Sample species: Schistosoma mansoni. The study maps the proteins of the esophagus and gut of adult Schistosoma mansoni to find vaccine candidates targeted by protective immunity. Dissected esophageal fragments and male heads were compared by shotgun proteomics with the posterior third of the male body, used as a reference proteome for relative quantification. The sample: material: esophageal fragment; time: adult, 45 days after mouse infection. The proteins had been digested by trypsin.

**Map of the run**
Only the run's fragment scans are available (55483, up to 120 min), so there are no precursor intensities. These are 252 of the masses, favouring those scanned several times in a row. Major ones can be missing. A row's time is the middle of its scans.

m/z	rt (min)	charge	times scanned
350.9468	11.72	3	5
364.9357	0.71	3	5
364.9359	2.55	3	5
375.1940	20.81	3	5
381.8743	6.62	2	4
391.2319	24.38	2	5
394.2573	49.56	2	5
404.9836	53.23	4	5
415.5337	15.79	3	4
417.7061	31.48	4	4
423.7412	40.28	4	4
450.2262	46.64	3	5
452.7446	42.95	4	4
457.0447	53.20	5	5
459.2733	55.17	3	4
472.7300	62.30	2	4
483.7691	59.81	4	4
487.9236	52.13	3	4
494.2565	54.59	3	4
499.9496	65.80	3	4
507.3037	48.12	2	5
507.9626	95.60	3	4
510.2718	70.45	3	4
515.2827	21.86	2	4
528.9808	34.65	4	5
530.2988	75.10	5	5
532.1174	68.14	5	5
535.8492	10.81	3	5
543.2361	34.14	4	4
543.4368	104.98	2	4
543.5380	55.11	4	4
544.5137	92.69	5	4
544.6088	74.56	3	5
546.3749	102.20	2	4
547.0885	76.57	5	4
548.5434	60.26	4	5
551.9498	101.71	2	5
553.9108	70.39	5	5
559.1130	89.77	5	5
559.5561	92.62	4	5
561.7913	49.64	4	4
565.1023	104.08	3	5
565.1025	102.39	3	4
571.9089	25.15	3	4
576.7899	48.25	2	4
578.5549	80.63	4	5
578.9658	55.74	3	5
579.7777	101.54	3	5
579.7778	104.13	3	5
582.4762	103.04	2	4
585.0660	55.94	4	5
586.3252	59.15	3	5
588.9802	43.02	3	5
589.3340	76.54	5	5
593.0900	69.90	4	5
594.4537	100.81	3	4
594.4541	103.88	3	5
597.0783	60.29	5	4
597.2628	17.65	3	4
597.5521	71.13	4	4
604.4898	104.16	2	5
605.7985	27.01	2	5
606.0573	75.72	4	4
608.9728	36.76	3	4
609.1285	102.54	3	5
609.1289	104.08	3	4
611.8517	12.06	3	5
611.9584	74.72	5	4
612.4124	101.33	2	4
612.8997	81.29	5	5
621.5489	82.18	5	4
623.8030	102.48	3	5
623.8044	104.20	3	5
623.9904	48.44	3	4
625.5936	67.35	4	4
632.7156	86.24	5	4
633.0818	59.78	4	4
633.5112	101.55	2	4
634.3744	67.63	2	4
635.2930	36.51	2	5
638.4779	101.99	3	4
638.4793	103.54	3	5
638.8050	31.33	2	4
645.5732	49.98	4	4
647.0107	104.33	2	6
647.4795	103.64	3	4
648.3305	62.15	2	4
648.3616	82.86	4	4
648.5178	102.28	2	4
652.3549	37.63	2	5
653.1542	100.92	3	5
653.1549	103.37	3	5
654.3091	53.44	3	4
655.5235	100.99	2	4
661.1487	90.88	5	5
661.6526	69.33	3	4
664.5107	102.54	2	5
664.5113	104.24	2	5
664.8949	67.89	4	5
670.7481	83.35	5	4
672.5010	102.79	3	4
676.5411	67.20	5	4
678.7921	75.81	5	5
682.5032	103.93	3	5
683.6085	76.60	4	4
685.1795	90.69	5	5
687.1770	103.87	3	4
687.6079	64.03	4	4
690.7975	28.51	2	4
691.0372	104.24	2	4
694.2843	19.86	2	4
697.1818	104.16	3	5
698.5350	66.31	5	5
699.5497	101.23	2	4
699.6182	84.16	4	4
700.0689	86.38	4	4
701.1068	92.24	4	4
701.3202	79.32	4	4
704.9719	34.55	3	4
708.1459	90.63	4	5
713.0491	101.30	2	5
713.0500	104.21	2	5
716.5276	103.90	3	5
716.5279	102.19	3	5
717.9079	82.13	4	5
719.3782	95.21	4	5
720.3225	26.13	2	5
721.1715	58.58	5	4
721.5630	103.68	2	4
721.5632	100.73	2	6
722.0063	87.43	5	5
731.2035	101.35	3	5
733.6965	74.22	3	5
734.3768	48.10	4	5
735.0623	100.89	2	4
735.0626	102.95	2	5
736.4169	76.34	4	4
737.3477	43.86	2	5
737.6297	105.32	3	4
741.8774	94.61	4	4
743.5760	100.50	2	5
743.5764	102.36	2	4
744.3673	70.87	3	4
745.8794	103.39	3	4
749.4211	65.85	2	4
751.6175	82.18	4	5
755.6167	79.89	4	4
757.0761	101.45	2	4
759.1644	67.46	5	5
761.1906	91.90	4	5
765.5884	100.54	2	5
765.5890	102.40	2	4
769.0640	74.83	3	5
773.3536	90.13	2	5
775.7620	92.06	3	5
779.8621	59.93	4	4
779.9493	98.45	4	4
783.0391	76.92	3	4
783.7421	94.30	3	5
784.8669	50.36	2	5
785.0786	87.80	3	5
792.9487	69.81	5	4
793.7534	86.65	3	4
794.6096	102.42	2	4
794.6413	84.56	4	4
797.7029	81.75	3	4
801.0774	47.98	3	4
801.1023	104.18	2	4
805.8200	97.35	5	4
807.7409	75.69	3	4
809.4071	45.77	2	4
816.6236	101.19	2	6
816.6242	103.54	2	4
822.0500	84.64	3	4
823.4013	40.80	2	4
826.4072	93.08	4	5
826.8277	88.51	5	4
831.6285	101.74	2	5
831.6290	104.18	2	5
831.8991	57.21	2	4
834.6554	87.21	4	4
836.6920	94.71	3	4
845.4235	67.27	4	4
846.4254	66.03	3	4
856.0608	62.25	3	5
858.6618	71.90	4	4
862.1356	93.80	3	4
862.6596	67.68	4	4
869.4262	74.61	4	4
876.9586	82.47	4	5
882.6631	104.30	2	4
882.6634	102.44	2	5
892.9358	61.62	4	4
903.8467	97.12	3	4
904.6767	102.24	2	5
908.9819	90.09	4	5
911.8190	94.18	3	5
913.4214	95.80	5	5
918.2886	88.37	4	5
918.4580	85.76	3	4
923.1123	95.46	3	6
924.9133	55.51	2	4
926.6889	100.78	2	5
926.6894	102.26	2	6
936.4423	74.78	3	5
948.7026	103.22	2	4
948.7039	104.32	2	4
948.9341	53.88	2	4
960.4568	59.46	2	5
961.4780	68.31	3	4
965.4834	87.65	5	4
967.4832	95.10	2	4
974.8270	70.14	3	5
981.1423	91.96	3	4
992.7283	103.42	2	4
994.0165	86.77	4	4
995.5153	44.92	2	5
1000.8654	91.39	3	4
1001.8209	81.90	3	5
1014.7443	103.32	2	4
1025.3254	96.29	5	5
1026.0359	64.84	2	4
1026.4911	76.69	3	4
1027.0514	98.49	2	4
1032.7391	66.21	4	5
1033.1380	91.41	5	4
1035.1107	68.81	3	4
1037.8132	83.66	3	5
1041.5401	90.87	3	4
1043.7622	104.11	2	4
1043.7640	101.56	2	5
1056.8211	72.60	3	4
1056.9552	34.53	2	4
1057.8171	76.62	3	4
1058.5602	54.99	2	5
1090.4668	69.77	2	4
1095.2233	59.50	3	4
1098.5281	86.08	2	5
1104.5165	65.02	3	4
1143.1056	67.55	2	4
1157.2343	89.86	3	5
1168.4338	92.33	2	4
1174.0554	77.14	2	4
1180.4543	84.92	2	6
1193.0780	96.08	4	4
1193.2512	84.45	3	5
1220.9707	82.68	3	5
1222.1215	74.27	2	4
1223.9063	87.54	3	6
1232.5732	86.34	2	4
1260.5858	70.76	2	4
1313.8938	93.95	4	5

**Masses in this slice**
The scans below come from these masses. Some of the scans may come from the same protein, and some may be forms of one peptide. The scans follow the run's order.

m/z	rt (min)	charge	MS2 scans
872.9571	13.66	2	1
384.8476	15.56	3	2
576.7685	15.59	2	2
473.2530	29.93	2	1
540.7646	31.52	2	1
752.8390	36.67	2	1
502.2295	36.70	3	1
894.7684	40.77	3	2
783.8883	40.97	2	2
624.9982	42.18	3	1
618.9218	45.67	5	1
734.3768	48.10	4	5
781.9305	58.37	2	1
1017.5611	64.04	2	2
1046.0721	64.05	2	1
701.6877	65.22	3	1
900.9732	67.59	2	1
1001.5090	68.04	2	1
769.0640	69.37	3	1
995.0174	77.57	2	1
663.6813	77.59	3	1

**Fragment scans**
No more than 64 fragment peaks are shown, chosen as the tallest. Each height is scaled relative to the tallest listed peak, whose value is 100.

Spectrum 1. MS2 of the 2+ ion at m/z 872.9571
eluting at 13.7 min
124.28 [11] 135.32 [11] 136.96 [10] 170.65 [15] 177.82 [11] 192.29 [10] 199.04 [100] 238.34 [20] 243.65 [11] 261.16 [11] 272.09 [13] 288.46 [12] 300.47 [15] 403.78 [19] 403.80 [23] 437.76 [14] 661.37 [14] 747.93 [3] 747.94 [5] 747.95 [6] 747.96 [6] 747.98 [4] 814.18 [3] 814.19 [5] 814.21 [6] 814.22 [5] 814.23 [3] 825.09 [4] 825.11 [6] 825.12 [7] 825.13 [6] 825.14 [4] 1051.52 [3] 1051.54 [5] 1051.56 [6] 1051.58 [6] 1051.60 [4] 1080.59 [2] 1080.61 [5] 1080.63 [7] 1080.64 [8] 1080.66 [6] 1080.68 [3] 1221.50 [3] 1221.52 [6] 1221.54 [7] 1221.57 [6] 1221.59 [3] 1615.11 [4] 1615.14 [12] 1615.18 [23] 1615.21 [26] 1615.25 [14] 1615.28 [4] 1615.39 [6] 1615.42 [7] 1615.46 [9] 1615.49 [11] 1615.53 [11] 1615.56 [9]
Ranking: no peptide assigned

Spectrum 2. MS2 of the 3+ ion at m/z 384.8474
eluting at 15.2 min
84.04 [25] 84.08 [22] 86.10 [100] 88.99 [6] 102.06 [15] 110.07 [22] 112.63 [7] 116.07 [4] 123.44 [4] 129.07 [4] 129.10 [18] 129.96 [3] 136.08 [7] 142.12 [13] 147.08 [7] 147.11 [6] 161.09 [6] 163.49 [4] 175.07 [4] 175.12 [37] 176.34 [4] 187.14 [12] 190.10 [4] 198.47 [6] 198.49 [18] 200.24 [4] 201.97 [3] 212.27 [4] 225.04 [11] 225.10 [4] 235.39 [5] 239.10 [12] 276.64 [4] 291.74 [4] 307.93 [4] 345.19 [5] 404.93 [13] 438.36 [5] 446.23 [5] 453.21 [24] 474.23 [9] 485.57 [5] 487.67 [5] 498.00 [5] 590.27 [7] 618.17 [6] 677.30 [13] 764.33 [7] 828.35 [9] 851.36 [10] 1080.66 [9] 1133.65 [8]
Ranking:
1. LTSSSSHYDR (0.99)
Protein: RRM domain-containing protein (A0A5K4F3L3)
Fragment annotation:
86.10,immonium L/I
110.07,immonium H
136.08,immonium Y
147.08,int SS-CO
175.07,int SS
175.12,y1
187.14,a2
225.10,int SH
453.21,y3
590.27,y4
677.30,y5
764.33,y6
851.36,y7

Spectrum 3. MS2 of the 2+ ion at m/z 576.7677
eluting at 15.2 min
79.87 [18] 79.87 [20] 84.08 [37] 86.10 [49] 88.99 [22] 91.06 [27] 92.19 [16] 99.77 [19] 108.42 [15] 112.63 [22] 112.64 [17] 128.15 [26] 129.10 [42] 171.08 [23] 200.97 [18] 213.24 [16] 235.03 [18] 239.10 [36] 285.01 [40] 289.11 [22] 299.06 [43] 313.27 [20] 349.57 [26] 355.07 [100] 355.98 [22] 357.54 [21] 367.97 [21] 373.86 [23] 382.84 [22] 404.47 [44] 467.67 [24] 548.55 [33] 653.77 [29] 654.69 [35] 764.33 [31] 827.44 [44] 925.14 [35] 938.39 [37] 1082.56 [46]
Ranking:
1. LTSSSSHYDR (0.60)
Protein: RRM domain-containing protein (A0A5K4F3L3), if the peptide is right
Fragment annotation:
86.10,immonium L/I
764.33,y6
938.39,y8

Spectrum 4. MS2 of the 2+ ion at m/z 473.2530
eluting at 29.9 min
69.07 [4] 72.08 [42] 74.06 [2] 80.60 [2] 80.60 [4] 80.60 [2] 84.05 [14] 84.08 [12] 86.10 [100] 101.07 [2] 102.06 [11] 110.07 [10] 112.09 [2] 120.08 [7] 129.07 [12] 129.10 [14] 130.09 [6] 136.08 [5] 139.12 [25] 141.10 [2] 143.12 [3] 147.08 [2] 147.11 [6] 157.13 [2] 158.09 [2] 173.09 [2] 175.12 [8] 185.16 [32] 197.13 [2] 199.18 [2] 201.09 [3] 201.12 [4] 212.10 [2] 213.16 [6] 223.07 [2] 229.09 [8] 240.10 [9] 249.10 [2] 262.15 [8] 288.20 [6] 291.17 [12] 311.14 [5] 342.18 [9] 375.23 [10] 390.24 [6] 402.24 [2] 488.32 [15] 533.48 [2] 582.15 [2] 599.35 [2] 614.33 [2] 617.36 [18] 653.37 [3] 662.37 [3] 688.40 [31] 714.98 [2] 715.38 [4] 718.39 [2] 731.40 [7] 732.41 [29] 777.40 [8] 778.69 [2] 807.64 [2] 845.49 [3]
Ranking:
1. EQAELLSR (0.99)
Protein: TPR_REGION domain-containing protein (A0A3Q0KRJ2)
Fragment annotation:
84.05,immonium E-H2O
86.10,immonium L/I
101.07,immonium Q
102.06,a1
112.09,immonium R-NH3
158.09,y1-NH3
175.12,y1
240.10,b2-H2O
262.15,y2
311.14,b3-H2O
375.23,y3
488.32,y4
599.35,y5-H2O
617.36,y5
688.40,y6

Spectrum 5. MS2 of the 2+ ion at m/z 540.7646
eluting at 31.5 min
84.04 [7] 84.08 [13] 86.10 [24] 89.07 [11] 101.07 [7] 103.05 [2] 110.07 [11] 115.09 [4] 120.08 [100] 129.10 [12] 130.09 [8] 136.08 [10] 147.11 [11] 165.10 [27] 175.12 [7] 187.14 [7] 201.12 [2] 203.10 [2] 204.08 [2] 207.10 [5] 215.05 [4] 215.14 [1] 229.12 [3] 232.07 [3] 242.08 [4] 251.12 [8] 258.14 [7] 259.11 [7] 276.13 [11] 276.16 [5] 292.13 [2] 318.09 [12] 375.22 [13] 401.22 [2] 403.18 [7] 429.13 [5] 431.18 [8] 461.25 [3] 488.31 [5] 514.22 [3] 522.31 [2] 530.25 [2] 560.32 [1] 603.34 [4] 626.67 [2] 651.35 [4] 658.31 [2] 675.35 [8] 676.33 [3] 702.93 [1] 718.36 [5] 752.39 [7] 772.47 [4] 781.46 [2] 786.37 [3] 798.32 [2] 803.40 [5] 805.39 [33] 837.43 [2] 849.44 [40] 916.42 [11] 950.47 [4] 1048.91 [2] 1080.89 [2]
Ranking:
1. FQSDDIVEK (0.99)
Protein: RRM domain-containing protein (A0A5K4F3L3)
Fragment annotation:
84.04,immonium E-H2O
84.08,immonium K-NH3
86.10,immonium L/I
101.07,immonium Q
120.08,immonium F
129.10,y1-H2O
130.09,y1-NH3
147.11,y1
201.12,int DI-CO
229.12,int DI
258.14,y2-H2O
259.11,b2-NH3
276.13,b2
276.16,y2
318.09,int SDD
375.22,y3
431.18,int SDDI
488.31,y4
603.34,y5
718.36,y6
805.39,y7
916.42,y8-NH3

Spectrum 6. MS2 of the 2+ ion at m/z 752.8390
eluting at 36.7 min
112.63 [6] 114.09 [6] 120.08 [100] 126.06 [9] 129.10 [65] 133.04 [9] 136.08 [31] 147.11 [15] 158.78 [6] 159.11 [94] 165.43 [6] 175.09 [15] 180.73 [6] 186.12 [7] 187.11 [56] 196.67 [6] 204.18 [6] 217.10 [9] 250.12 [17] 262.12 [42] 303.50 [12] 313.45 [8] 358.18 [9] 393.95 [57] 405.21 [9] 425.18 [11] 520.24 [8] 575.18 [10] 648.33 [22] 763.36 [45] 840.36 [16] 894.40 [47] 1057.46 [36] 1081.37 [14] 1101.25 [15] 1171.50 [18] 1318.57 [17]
Ranking:
1. SVFNYMDKDNSGK (0.99)
Protein: Putative calmodulin; Similar to 16 kDa calcium-binding protein (G4VR57)
Fragment annotation:
120.08,immonium F
129.10,y1-H2O
136.08,immonium Y
147.11,y1
159.11,a2
186.12,y2-H2O
187.11,b2
262.12,int FN
405.21,y4
425.18,int FNY
520.24,y5
648.33,y6
763.36,y7
894.40,y8
1057.46,y9
1171.50,y10
1318.57,y11

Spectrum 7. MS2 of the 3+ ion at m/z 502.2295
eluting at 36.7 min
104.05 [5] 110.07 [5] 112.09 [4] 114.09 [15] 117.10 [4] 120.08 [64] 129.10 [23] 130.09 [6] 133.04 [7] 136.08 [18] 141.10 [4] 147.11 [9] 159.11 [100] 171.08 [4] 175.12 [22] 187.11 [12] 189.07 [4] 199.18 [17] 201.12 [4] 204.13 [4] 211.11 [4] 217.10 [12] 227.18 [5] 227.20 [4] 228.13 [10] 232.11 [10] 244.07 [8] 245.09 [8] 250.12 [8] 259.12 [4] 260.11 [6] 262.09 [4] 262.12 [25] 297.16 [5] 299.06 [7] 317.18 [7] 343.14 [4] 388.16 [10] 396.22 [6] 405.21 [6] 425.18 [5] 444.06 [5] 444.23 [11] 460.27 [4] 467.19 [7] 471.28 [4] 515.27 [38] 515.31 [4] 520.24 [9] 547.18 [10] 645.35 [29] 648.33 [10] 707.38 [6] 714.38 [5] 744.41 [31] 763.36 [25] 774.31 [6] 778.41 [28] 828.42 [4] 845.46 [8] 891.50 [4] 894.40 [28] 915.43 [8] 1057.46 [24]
The same neutral mass as scan 6, at another charge and at about the same time. Shared peaks include scan 6's b2, y1, y4, y5, y6, y7, y8 and y9.
Ranking:
1. SVFNYMDKDNSGK (0.99)
Protein: Putative calmodulin; Similar to 16 kDa calcium-binding protein (G4VR57)
Fragment annotation:
104.05,immonium M
120.08,immonium F
129.10,y1-H2O
130.09,y1-NH3
136.08,immonium Y
147.11,y1
159.11,a2
187.11,b2
204.13,y2
262.12,int FN
405.21,y4
425.18,int FNY
520.24,y5
648.33,y6
763.36,y7
894.40,y8
1057.46,y9

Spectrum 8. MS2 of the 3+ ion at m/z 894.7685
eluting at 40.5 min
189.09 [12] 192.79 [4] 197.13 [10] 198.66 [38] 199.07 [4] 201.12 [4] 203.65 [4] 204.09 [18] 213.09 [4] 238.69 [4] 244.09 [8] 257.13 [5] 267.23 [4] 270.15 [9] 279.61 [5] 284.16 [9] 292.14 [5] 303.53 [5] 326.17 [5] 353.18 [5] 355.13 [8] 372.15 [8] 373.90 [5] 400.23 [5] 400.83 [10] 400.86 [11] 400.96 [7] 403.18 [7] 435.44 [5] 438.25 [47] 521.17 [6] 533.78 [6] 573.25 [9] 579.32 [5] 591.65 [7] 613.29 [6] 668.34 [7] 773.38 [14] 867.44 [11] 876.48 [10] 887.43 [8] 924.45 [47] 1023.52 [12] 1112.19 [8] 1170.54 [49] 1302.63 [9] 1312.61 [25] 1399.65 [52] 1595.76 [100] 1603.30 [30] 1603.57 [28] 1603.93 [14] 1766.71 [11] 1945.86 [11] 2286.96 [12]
Ranking:
1. STVDQQIDTVPVSSSDVGAQTEPH[Carbamidomethyl]K (0.70)
Protein: RRM domain-containing protein (A0A5K4F3L3), if the peptide is right
Fragment annotation:
189.09,b2
197.13,int VP
201.12,int TV
244.09,int DQ
257.13,int QQ
270.15,b3-H2O
284.16,int PVS
292.14,int PH[Carbamidomethyl]
372.15,int DQQ
403.18,b4
438.25,y3
573.25,int PVSSSD
613.29,y11 2+
668.34,y5
867.44,y7
924.45,y8
1023.52,y9
1312.61,y12
1399.65,y13
1595.76,y15

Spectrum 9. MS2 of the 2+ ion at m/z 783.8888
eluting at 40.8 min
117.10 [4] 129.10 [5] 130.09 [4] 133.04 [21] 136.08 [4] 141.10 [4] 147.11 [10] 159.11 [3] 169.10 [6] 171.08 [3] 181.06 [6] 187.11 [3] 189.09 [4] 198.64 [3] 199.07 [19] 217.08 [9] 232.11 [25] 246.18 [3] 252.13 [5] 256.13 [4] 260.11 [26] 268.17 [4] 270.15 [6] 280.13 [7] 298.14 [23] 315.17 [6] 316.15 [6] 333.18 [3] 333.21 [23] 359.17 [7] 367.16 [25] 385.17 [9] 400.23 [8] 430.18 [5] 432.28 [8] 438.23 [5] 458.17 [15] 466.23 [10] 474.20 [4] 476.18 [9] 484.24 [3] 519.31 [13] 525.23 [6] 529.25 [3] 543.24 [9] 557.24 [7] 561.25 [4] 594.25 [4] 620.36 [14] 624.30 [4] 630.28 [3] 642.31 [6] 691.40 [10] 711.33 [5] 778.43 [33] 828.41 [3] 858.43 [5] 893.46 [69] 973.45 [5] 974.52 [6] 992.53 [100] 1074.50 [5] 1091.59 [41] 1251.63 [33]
Ranking:
1. ESVC[Carbamidomethyl]VVDSATSVSVK (0.99)
Protein: RRM domain-containing protein (A0A5K4F3L3)
Fragment annotation:
129.10,y1-H2O
130.09,y1-NH3
133.04,immonium C(cam)
147.11,y1
159.11,int SV-CO
169.10,int SV-H2O
187.11,int SV
189.09,a2
199.07,b2-H2O
217.08,b2
232.11,int VC[Carbamidomethyl]-CO
246.18,y2
260.11,int VC[Carbamidomethyl]
298.14,b3-H2O
316.15,b3
333.21,y3
359.17,int VC[Carbamidomethyl]V
432.28,y4
458.17,b4-H2O
474.20,int C[Carbamidomethyl]VVD
476.18,b4
519.31,y5
557.24,b5-H2O
620.36,y6
691.40,y7
778.43,y8
893.46,y9
974.52,y10-H2O
992.53,y10
1091.59,y11
1251.63,y12

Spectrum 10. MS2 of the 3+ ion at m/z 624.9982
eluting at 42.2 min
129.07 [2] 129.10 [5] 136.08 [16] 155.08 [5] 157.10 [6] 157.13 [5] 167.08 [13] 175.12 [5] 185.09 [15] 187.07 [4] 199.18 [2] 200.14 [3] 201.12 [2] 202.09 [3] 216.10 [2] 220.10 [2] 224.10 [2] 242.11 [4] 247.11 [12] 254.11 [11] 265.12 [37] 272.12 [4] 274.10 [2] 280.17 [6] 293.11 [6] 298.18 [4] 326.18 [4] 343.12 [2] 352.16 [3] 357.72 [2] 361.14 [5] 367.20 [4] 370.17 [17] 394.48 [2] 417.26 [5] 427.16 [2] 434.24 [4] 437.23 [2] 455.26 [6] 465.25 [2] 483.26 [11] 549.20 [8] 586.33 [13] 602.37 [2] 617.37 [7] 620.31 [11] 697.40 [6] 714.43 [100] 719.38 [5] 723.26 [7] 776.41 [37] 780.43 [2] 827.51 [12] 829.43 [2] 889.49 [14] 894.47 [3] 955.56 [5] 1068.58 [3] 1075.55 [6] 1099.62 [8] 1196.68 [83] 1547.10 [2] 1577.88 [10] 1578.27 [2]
Ranking:
1. EYSPSLPGSQLPTVNRK (0.99)
Protein: RRM domain-containing protein (A0A5K4F3L3)
Fragment annotation:
129.10,y1-H2O
136.08,immonium Y
155.08,int PG
157.10,int SP-CO
167.08,int SP-H2O
185.09,int SP
201.12,int SL
216.10,int SQ
224.10,int PGS-H2O
242.11,int PGS
254.11,int SPS-H2O
265.12,a2
272.12,int SPS
280.17,int PSL-H2O
293.11,b2
298.18,int PSL
357.72,y6 2+
370.17,int PGSQ
417.26,y3
483.26,int PGSQL
617.37,y5
697.40,y6-NH3
714.43,y6
827.51,y7
955.56,y8
1099.62,y10
1196.68,y11

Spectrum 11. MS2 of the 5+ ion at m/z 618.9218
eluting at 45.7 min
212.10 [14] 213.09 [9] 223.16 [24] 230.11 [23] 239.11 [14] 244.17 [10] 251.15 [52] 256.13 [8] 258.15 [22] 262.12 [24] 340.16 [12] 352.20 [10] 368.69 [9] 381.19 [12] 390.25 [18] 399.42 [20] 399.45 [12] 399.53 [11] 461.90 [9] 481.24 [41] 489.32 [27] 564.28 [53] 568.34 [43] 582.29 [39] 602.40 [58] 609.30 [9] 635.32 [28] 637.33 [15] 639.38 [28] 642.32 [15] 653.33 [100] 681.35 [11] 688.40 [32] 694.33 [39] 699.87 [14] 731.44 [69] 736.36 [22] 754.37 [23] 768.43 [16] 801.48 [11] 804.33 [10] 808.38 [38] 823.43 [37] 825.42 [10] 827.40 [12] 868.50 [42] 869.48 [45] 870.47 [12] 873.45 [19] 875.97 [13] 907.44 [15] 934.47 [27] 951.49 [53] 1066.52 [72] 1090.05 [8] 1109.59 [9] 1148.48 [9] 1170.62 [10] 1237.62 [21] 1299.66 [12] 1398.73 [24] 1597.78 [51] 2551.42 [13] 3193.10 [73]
Ranking:
1. HLTETATQATSVTTHIVESSQHEIVSKR (0.99)
Protein: RRM domain-containing protein (A0A5K4F3L3)
Fragment annotation:
212.10,int TQ-H2O
223.16,a2
230.11,int TQ
239.11,int TH
251.15,b2
340.16,int TTH
352.20,b3
368.69,b7-H2O 2+
390.25,y3
481.24,b4
489.32,y4
564.28,b5-H2O
582.29,b5
602.40,y5
635.32,b6-H2O
653.33,b6
699.87,y12 2+
731.44,y6
736.36,b7-H2O
754.37,b7
868.50,y7
1170.62,y10
1299.66,y11
1398.73,y12

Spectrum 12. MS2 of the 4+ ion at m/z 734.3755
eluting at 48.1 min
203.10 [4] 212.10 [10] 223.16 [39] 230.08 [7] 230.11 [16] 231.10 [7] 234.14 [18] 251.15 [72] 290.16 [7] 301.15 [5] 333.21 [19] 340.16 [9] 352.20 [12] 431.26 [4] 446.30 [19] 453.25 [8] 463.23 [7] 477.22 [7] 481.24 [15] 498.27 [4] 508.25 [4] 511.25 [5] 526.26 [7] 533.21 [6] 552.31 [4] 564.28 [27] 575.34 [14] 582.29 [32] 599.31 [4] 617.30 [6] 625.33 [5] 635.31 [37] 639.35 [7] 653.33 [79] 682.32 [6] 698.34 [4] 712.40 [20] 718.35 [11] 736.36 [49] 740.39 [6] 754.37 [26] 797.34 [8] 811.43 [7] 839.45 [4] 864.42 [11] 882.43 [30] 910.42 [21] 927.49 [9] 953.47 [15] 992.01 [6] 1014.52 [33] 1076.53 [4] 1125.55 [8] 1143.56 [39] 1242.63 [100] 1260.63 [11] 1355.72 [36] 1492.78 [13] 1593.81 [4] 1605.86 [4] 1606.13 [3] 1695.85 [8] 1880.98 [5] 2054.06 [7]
Against scan 11, the neutral mass is about 156.10 Da lighter. The peaks in common include scan 11's b2, b3, b4, b5, b6 and b7. Shifted by that mass: scan 11's y3 to 234.14 (y2 here), y4 to 333.21 (y3 here), y5 to 446.30 (y4 here), y6 to 575.34 (y5 here), y7 to 712.40 (y6 here).
Ranking:
1. HLTETATQATSVTTHIVESSQHEIVSK (0.99)
Protein: RRM domain-containing protein (A0A5K4F3L3)
Fragment annotation:
203.10,int TT
212.10,int TQ-H2O
223.16,a2
230.11,int TQ
231.10,int TE
234.14,y2
251.15,b2
301.15,int ATQ
333.21,y3
340.16,int TTH
352.20,b3
446.30,y4
453.25,a4
463.23,b4-H2O
481.24,b4
498.27,y13 3+
508.25,int QHEI
564.28,b5-H2O
575.34,y5
582.29,b5
625.33,a6
635.31,b6-H2O
653.33,b6
712.40,y6
736.36,b7-H2O
754.37,b7
864.42,b8-H2O
882.43,b8
927.49,y8
953.47,b9
1014.52,y9
1125.55,y10-H2O
1143.56,y10
1242.63,y11
1355.72,y12
1492.78,y13
1880.98,y17

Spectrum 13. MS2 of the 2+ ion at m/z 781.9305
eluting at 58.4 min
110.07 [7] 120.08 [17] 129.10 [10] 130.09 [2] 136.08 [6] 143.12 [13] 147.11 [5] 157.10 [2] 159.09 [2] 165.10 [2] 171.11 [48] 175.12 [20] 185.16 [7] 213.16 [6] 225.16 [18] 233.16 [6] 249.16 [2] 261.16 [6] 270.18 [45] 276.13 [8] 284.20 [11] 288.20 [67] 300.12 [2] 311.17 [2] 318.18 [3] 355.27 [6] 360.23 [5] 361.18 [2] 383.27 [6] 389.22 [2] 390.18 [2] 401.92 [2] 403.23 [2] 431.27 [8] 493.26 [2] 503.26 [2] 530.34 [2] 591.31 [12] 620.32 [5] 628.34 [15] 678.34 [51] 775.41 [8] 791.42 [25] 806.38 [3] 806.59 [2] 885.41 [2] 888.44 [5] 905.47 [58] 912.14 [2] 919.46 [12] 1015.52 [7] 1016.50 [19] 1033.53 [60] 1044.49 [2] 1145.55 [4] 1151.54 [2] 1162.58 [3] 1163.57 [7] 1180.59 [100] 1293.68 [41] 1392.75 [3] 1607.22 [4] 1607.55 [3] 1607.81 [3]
Ranking:
1. VAVLFQNISSTDIR (0.99)
Protein: RRM domain-containing protein (A0A5K4F3L3)
Fragment annotation:
120.08,immonium F
143.12,a2
171.11,b2
175.12,y1
185.16,int VL-CO
213.16,int VL
233.16,int LF-CO
261.16,int LF
270.18,b3
276.13,int FQ
284.20,int AVL
288.20,y2
355.27,a4
360.23,int VLF
383.27,b4
389.22,int LFQ
390.18,int FQN
403.23,y3
431.27,int AVLF
503.26,int LFQN
530.34,b5
591.31,y5
678.34,y6
791.42,y7
888.44,y8-NH3
905.47,y8
1015.52,y9-H2O
1016.50,y9-NH3
1033.53,y9
1162.58,y10-H2O
1163.57,y10-NH3
1180.59,y10
1293.68,y11
1392.75,y12

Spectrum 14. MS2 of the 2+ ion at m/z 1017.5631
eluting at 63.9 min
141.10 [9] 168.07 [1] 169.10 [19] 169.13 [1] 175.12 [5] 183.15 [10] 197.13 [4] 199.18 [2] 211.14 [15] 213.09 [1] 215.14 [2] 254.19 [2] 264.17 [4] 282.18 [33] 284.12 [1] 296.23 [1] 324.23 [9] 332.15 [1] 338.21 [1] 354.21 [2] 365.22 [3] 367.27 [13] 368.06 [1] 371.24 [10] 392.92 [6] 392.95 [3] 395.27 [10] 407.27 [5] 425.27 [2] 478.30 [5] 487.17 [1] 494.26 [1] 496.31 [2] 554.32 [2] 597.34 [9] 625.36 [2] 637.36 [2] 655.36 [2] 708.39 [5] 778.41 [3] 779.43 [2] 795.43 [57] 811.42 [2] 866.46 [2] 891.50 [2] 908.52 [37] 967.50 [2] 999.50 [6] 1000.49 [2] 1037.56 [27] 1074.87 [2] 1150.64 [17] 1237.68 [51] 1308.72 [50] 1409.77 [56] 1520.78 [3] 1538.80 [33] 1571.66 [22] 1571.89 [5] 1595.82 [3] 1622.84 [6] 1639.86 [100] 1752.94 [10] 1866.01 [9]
Ranking:
1. APLITETASLELPTPEPVR (0.99)
Protein: RRM domain-containing protein (A0A5K4F3L3)
Fragment annotation:
141.10,a2
169.10,b2
169.13,int PV-CO
175.12,y1
183.15,int PL-CO
197.13,int PV
211.14,int PL
215.14,int IT
254.19,a3
264.17,b3-H2O
282.18,b3
324.23,int PLI
332.15,int TET
354.21,y3-NH3
367.27,a4
371.24,y3
395.27,b4
425.27,int PLIT
478.30,b5-H2O
496.31,b5
554.32,int PLITE
597.34,y5
625.36,b6
708.39,b7-H2O
778.41,y7-NH3
779.43,b8-H2O
795.43,y7
811.42,y15-H2O 2+
866.46,b9-H2O
891.50,y8-NH3
908.52,y8
1037.56,y9
1150.64,y10
1237.68,y11
1308.72,y12
1409.77,y13
1538.80,y14
1622.84,y15-NH3
1639.86,y15
1752.94,y16

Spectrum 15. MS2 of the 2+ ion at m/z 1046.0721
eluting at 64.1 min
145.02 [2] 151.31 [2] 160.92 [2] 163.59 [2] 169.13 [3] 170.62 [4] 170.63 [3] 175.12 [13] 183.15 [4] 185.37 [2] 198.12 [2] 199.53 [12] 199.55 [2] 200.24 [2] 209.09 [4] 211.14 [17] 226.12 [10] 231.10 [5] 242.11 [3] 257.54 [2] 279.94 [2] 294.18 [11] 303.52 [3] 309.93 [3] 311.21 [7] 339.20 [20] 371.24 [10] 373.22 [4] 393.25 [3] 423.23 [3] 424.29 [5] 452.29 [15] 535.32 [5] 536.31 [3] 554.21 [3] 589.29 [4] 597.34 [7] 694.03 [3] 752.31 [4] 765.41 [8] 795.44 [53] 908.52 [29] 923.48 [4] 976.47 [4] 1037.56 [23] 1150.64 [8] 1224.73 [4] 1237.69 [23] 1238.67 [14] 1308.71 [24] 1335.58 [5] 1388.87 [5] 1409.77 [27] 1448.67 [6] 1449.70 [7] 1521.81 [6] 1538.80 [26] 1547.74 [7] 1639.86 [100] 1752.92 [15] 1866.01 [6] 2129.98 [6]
Relative to scan 14, this peptide measures about 57.02 Da heavier. The peaks in common include scan 14's y9, y10, y11, y12, y13, y14, y15 and y16. Moved by the same mass: scan 14's b2 to 226.12, b3 to 339.20, b4 to 452.29.
Ranking:
1. [Carbamidomethyl]-APLITETASLELPTPEPVR (0.60)
Protein: RRM domain-containing protein (A0A5K4F3L3), if the peptide is right
Fragment annotation:
175.12,y1
183.15,int PL-CO
198.12,a2
211.14,int PL
226.12,b2
231.10,int TE
311.21,a3
339.20,b3
371.24,y3
423.23,int PEPV
424.29,a4
452.29,b4
535.32,b5-H2O
597.34,y5
765.41,b7-H2O
795.44,y7
908.52,y8
923.48,b9-H2O
1037.56,y9
1150.64,y10
1237.69,y11
1308.71,y12
1409.77,y13
1538.80,y14
1639.86,y15
1752.92,y16
1866.01,y17

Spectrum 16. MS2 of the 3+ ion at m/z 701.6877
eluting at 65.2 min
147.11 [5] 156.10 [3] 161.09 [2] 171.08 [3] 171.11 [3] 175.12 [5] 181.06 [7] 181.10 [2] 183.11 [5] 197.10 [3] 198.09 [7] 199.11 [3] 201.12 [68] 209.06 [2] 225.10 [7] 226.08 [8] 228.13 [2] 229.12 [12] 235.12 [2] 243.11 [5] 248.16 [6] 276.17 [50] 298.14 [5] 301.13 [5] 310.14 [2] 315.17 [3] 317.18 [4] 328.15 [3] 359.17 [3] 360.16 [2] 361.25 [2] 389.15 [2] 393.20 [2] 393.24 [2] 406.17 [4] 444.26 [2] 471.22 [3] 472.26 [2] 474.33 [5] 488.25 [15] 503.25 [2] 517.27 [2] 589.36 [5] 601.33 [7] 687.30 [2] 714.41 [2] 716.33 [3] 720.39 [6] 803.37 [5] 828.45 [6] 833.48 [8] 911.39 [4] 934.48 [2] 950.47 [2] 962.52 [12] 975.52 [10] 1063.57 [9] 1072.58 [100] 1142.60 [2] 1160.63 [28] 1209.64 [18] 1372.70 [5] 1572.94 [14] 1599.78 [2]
Ranking:
1. DLSTSNLYHPFNILPDTR (0.99)
Protein: RRM domain-containing protein (A0A5K4F3L3)
Fragment annotation:
175.12,y1
201.12,a2
228.13,int NL
229.12,b2
235.12,int HP
276.17,y2
298.14,b3-H2O
301.13,int YH
315.17,int SNL
359.17,int PFN
471.22,y4-NH3
472.26,int PFNI
488.25,y4
601.33,y5
714.41,y6
828.45,y7
975.52,y8
1072.58,y9
1209.64,y10
1372.70,y11

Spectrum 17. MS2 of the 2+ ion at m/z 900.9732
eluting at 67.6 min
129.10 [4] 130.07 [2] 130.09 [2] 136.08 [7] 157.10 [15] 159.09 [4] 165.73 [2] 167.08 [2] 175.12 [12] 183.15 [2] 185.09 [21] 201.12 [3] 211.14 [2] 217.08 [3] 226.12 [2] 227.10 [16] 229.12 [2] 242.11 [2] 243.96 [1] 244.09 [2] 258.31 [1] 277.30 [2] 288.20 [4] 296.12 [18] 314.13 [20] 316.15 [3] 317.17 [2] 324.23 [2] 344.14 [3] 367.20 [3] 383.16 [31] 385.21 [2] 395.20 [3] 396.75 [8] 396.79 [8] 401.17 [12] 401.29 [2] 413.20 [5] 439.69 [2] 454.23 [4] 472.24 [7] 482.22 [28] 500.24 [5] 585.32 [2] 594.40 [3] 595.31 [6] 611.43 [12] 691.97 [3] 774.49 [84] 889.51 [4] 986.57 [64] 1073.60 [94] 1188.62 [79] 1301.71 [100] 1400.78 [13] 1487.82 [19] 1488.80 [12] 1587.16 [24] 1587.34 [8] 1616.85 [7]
Ranking:
1. SPESVLDSPDYPLLLR (0.99)
Protein: RRM domain-containing protein (A0A5K4F3L3)
Fragment annotation:
136.08,immonium Y
157.10,a2
167.08,b2-H2O
175.12,y1
183.15,int PL-CO
185.09,b2
201.12,int LD-CO
211.14,int PL
217.08,int ES
227.10,int PE
229.12,int LD
288.20,y2
296.12,b3-H2O
314.13,b3
316.15,int ESV
324.23,int PLL
383.16,b4-H2O
401.17,b4
401.29,y3
413.20,int PESV
472.24,a5
482.22,b5-H2O
500.24,b5
594.40,y5-NH3
595.31,b6-H2O
611.43,y5
774.49,y6
889.51,y7
986.57,y8
1073.60,y9
1188.62,y10
1301.71,y11
1400.78,y12
1487.82,y13
1616.85,y14

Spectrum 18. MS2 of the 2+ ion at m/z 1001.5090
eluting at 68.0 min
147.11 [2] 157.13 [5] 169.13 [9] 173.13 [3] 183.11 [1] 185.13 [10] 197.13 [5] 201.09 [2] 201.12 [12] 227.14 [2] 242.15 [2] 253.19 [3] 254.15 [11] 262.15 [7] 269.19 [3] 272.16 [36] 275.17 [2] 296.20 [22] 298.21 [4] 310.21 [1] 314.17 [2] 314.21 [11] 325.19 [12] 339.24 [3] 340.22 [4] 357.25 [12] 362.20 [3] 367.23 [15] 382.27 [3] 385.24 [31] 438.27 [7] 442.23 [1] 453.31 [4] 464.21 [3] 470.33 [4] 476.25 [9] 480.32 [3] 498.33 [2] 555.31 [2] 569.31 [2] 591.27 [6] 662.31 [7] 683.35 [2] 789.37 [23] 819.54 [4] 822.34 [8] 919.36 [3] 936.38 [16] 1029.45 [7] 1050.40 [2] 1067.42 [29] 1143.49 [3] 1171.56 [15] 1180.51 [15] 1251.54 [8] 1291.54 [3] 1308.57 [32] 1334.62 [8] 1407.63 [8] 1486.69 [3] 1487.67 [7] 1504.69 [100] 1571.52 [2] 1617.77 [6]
Ranking:
1. ISLALPVGAIMNC[Carbamidomethyl]ADNSGAK (0.99)
Protein: Large ribosomal subunit protein uL14 (G4V5P5)
Fragment annotation:
147.11,y1
157.13,int LA-CO
169.13,int PV-CO
173.13,a2
183.11,b2-H2O
185.13,int LA
197.13,int PV
201.12,b2
242.15,int GAI
254.15,int PVG
272.16,int SLA
275.17,y3
296.20,b3-H2O
298.21,int LAL
310.21,int LPV
314.21,b3
325.19,int PVGA
357.25,a4
362.20,y4
367.23,b4-H2O
385.24,b4
438.27,int PVGAI
470.33,a5
476.25,y5
480.32,b5-H2O
498.33,b5
569.31,int PVGAIM
591.27,y6
662.31,y7
822.34,y8
919.36,y9-NH3
936.38,y9
1050.40,y10-NH3
1067.42,y10
1180.51,y11
1251.54,y12
1291.54,y13-NH3
1308.57,y13
1407.63,y14
1486.69,y15-H2O
1487.67,y15-NH3
1504.69,y15
1617.77,y16

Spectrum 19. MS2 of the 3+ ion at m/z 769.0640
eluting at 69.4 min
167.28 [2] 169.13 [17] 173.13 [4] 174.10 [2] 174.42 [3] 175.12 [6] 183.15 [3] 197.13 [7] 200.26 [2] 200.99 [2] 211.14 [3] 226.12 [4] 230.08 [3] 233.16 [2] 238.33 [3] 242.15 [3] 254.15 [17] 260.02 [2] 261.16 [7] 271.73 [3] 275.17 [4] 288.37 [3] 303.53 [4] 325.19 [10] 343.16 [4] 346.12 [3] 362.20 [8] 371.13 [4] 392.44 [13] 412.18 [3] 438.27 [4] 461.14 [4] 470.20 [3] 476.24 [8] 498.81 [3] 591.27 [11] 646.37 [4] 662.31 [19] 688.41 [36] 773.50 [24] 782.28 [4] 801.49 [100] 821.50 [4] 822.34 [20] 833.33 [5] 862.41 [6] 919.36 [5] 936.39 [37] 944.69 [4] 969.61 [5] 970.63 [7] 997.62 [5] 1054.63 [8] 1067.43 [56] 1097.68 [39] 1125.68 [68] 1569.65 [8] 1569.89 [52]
Compared with scan 18, the neutral mass is about 303.17 Da heavier. The peaks in common include that scan's y3, y4, y5, y6, y7, y8, y9 and y10. Moved by the same mass: that scan's b4 to 688.41 (b6 here), b5 to 801.49 (b7 here).
Ranking:
1. FRISLALPVGAIMNC[Carbamidomethyl]ADNSGAK (0.99)
Protein: Large ribosomal subunit protein uL14 (G4V5P5)
Fragment annotation:
169.13,int PV-CO
183.15,int LP-CO
197.13,int PV
211.14,int LP
230.08,int DN
242.15,int GAI
254.15,int PVG
275.17,y3
325.19,int PVGA
346.12,int NC[Carbamidomethyl]A
362.20,y4
438.27,int PVGAI
461.14,int NC[Carbamidomethyl]AD
476.24,y5
591.27,y6
662.31,y7
688.41,b6
773.50,a7
801.49,b7
822.34,y8
919.36,y9-NH3
936.39,y9
997.62,b9
1054.63,b10
1067.43,y10
1097.68,a11
1125.68,b11

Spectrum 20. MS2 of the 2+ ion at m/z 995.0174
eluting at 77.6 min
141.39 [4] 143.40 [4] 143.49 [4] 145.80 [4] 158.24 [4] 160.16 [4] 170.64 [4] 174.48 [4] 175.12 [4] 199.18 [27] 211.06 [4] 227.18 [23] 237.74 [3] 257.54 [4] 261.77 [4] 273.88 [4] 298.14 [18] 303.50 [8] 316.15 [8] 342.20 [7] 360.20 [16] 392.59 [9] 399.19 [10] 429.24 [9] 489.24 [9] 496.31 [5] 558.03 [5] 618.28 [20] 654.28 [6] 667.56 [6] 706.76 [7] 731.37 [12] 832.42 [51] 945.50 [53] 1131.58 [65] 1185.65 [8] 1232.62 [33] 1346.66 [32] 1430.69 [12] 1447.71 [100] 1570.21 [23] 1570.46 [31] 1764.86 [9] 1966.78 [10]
Ranking:
1. LLDSLTNTWITIEEGAGR (0.99)
Protein: RRM domain-containing protein (A0A5K4F3L3)
Fragment annotation:
175.12,y1
199.18,a2
227.18,b2
298.14,int LDS-H2O
316.15,int LDS
342.20,b3
360.20,y4
429.24,b4
489.24,y5
618.28,y6
731.37,y7
832.42,y8
945.50,y9
1131.58,y10
1232.62,y11
1346.66,y12
1430.69,y13-NH3
1447.71,y13

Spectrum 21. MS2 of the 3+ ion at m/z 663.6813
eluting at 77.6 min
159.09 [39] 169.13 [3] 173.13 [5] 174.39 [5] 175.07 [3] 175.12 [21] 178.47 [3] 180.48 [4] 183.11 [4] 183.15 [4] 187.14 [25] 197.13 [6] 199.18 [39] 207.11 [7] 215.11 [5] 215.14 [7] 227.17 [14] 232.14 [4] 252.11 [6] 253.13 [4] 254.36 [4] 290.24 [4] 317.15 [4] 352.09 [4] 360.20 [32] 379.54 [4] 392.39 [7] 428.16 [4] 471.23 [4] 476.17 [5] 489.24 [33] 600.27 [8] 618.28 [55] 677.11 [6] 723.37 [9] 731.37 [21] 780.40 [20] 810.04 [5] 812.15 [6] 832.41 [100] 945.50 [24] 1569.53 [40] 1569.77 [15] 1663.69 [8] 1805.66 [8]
Same neutral mass as scan 20, at another charge and at about the same time. Shared peaks include that scan's b2, y1, y4, y5, y6, y7, y8 and y9.
Ranking:
1. LLDSLTNTWITIEEGAGR (0.99)
Protein: RRM domain-containing protein (A0A5K4F3L3)
Fragment annotation:
159.09,immonium W
175.12,y1
187.14,int LT-CO
197.13,int LT-H2O
199.18,a2
215.11,y2-NH3
215.14,int LT
227.17,b2
232.14,y2
317.15,int TNT
360.20,y4
471.23,y5-H2O
489.24,y5
600.27,y6-H2O
618.28,y6
731.37,y7
832.41,y8
945.50,y9

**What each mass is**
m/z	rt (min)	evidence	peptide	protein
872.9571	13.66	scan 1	no label	-
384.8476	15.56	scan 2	LTSSSSHYDR	RRM domain-containing protein (A0A5K4F3L3)
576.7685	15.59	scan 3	LTSSSSHYDR (uncertain)	RRM domain-containing protein (A0A5K4F3L3), if the peptide is right
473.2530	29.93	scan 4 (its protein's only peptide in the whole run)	EQAELLSR	TPR_REGION domain-containing protein (A0A3Q0KRJ2) (rests on one peptide)
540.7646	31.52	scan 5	FQSDDIVEK	RRM domain-containing protein (A0A5K4F3L3)
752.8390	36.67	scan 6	SVFNYMDKDNSGK	Putative calmodulin; Similar to 16 kDa calcium-binding protein (G4VR57)
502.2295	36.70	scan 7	SVFNYMDKDNSGK	Putative calmodulin; Similar to 16 kDa calcium-binding protein (G4VR57)
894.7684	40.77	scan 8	STVDQQIDTVPVSSSDVGAQTEPH[Carbamidomethyl]K (uncertain)	RRM domain-containing protein (A0A5K4F3L3), if the peptide is right
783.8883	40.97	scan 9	ESVC[Carbamidomethyl]VVDSATSVSVK	RRM domain-containing protein (A0A5K4F3L3)
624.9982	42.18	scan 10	EYSPSLPGSQLPTVNRK	RRM domain-containing protein (A0A5K4F3L3)
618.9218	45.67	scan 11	HLTETATQATSVTTHIVESSQHEIVSKR	RRM domain-containing protein (A0A5K4F3L3)
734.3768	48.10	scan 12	HLTETATQATSVTTHIVESSQHEIVSK	RRM domain-containing protein (A0A5K4F3L3)
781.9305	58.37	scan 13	VAVLFQNISSTDIR	RRM domain-containing protein (A0A5K4F3L3)
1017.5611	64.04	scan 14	APLITETASLELPTPEPVR	RRM domain-containing protein (A0A5K4F3L3)
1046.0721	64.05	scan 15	[Carbamidomethyl]-APLITETASLELPTPEPVR (uncertain)	RRM domain-containing protein (A0A5K4F3L3), if the peptide is right
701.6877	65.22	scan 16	DLSTSNLYHPFNILPDTR	RRM domain-containing protein (A0A5K4F3L3)
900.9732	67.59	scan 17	SPESVLDSPDYPLLLR	RRM domain-containing protein (A0A5K4F3L3)
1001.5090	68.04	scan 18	ISLALPVGAIMNC[Carbamidomethyl]ADNSGAK	Large ribosomal subunit protein uL14 (G4V5P5)
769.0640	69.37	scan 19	FRISLALPVGAIMNC[Carbamidomethyl]ADNSGAK	Large ribosomal subunit protein uL14 (G4V5P5)
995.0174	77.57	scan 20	LLDSLTNTWITIEEGAGR	RRM domain-containing protein (A0A5K4F3L3)
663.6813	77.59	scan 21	LLDSLTNTWITIEEGAGR	RRM domain-containing protein (A0A5K4F3L3)

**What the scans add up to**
- Scans 2, 5, 9, 10, 11, 12, 13, 14, 16, 17, 20 and 21: 11 peptides of RRM domain-containing protein (A0A5K4F3L3). These scans cover residues 19-46, 52-70, 168-198, 352-368, 417-430, 866-874, 969-978, 1034-1051 and 1231-1248 of its 1310 residues. Scans 3, 8 and 15 may belong here too.
- Scans 18 and 19: 2 peptides of Large ribosomal subunit protein uL14 (G4V5P5). These scans cover residues 14-35 of its 140 residues.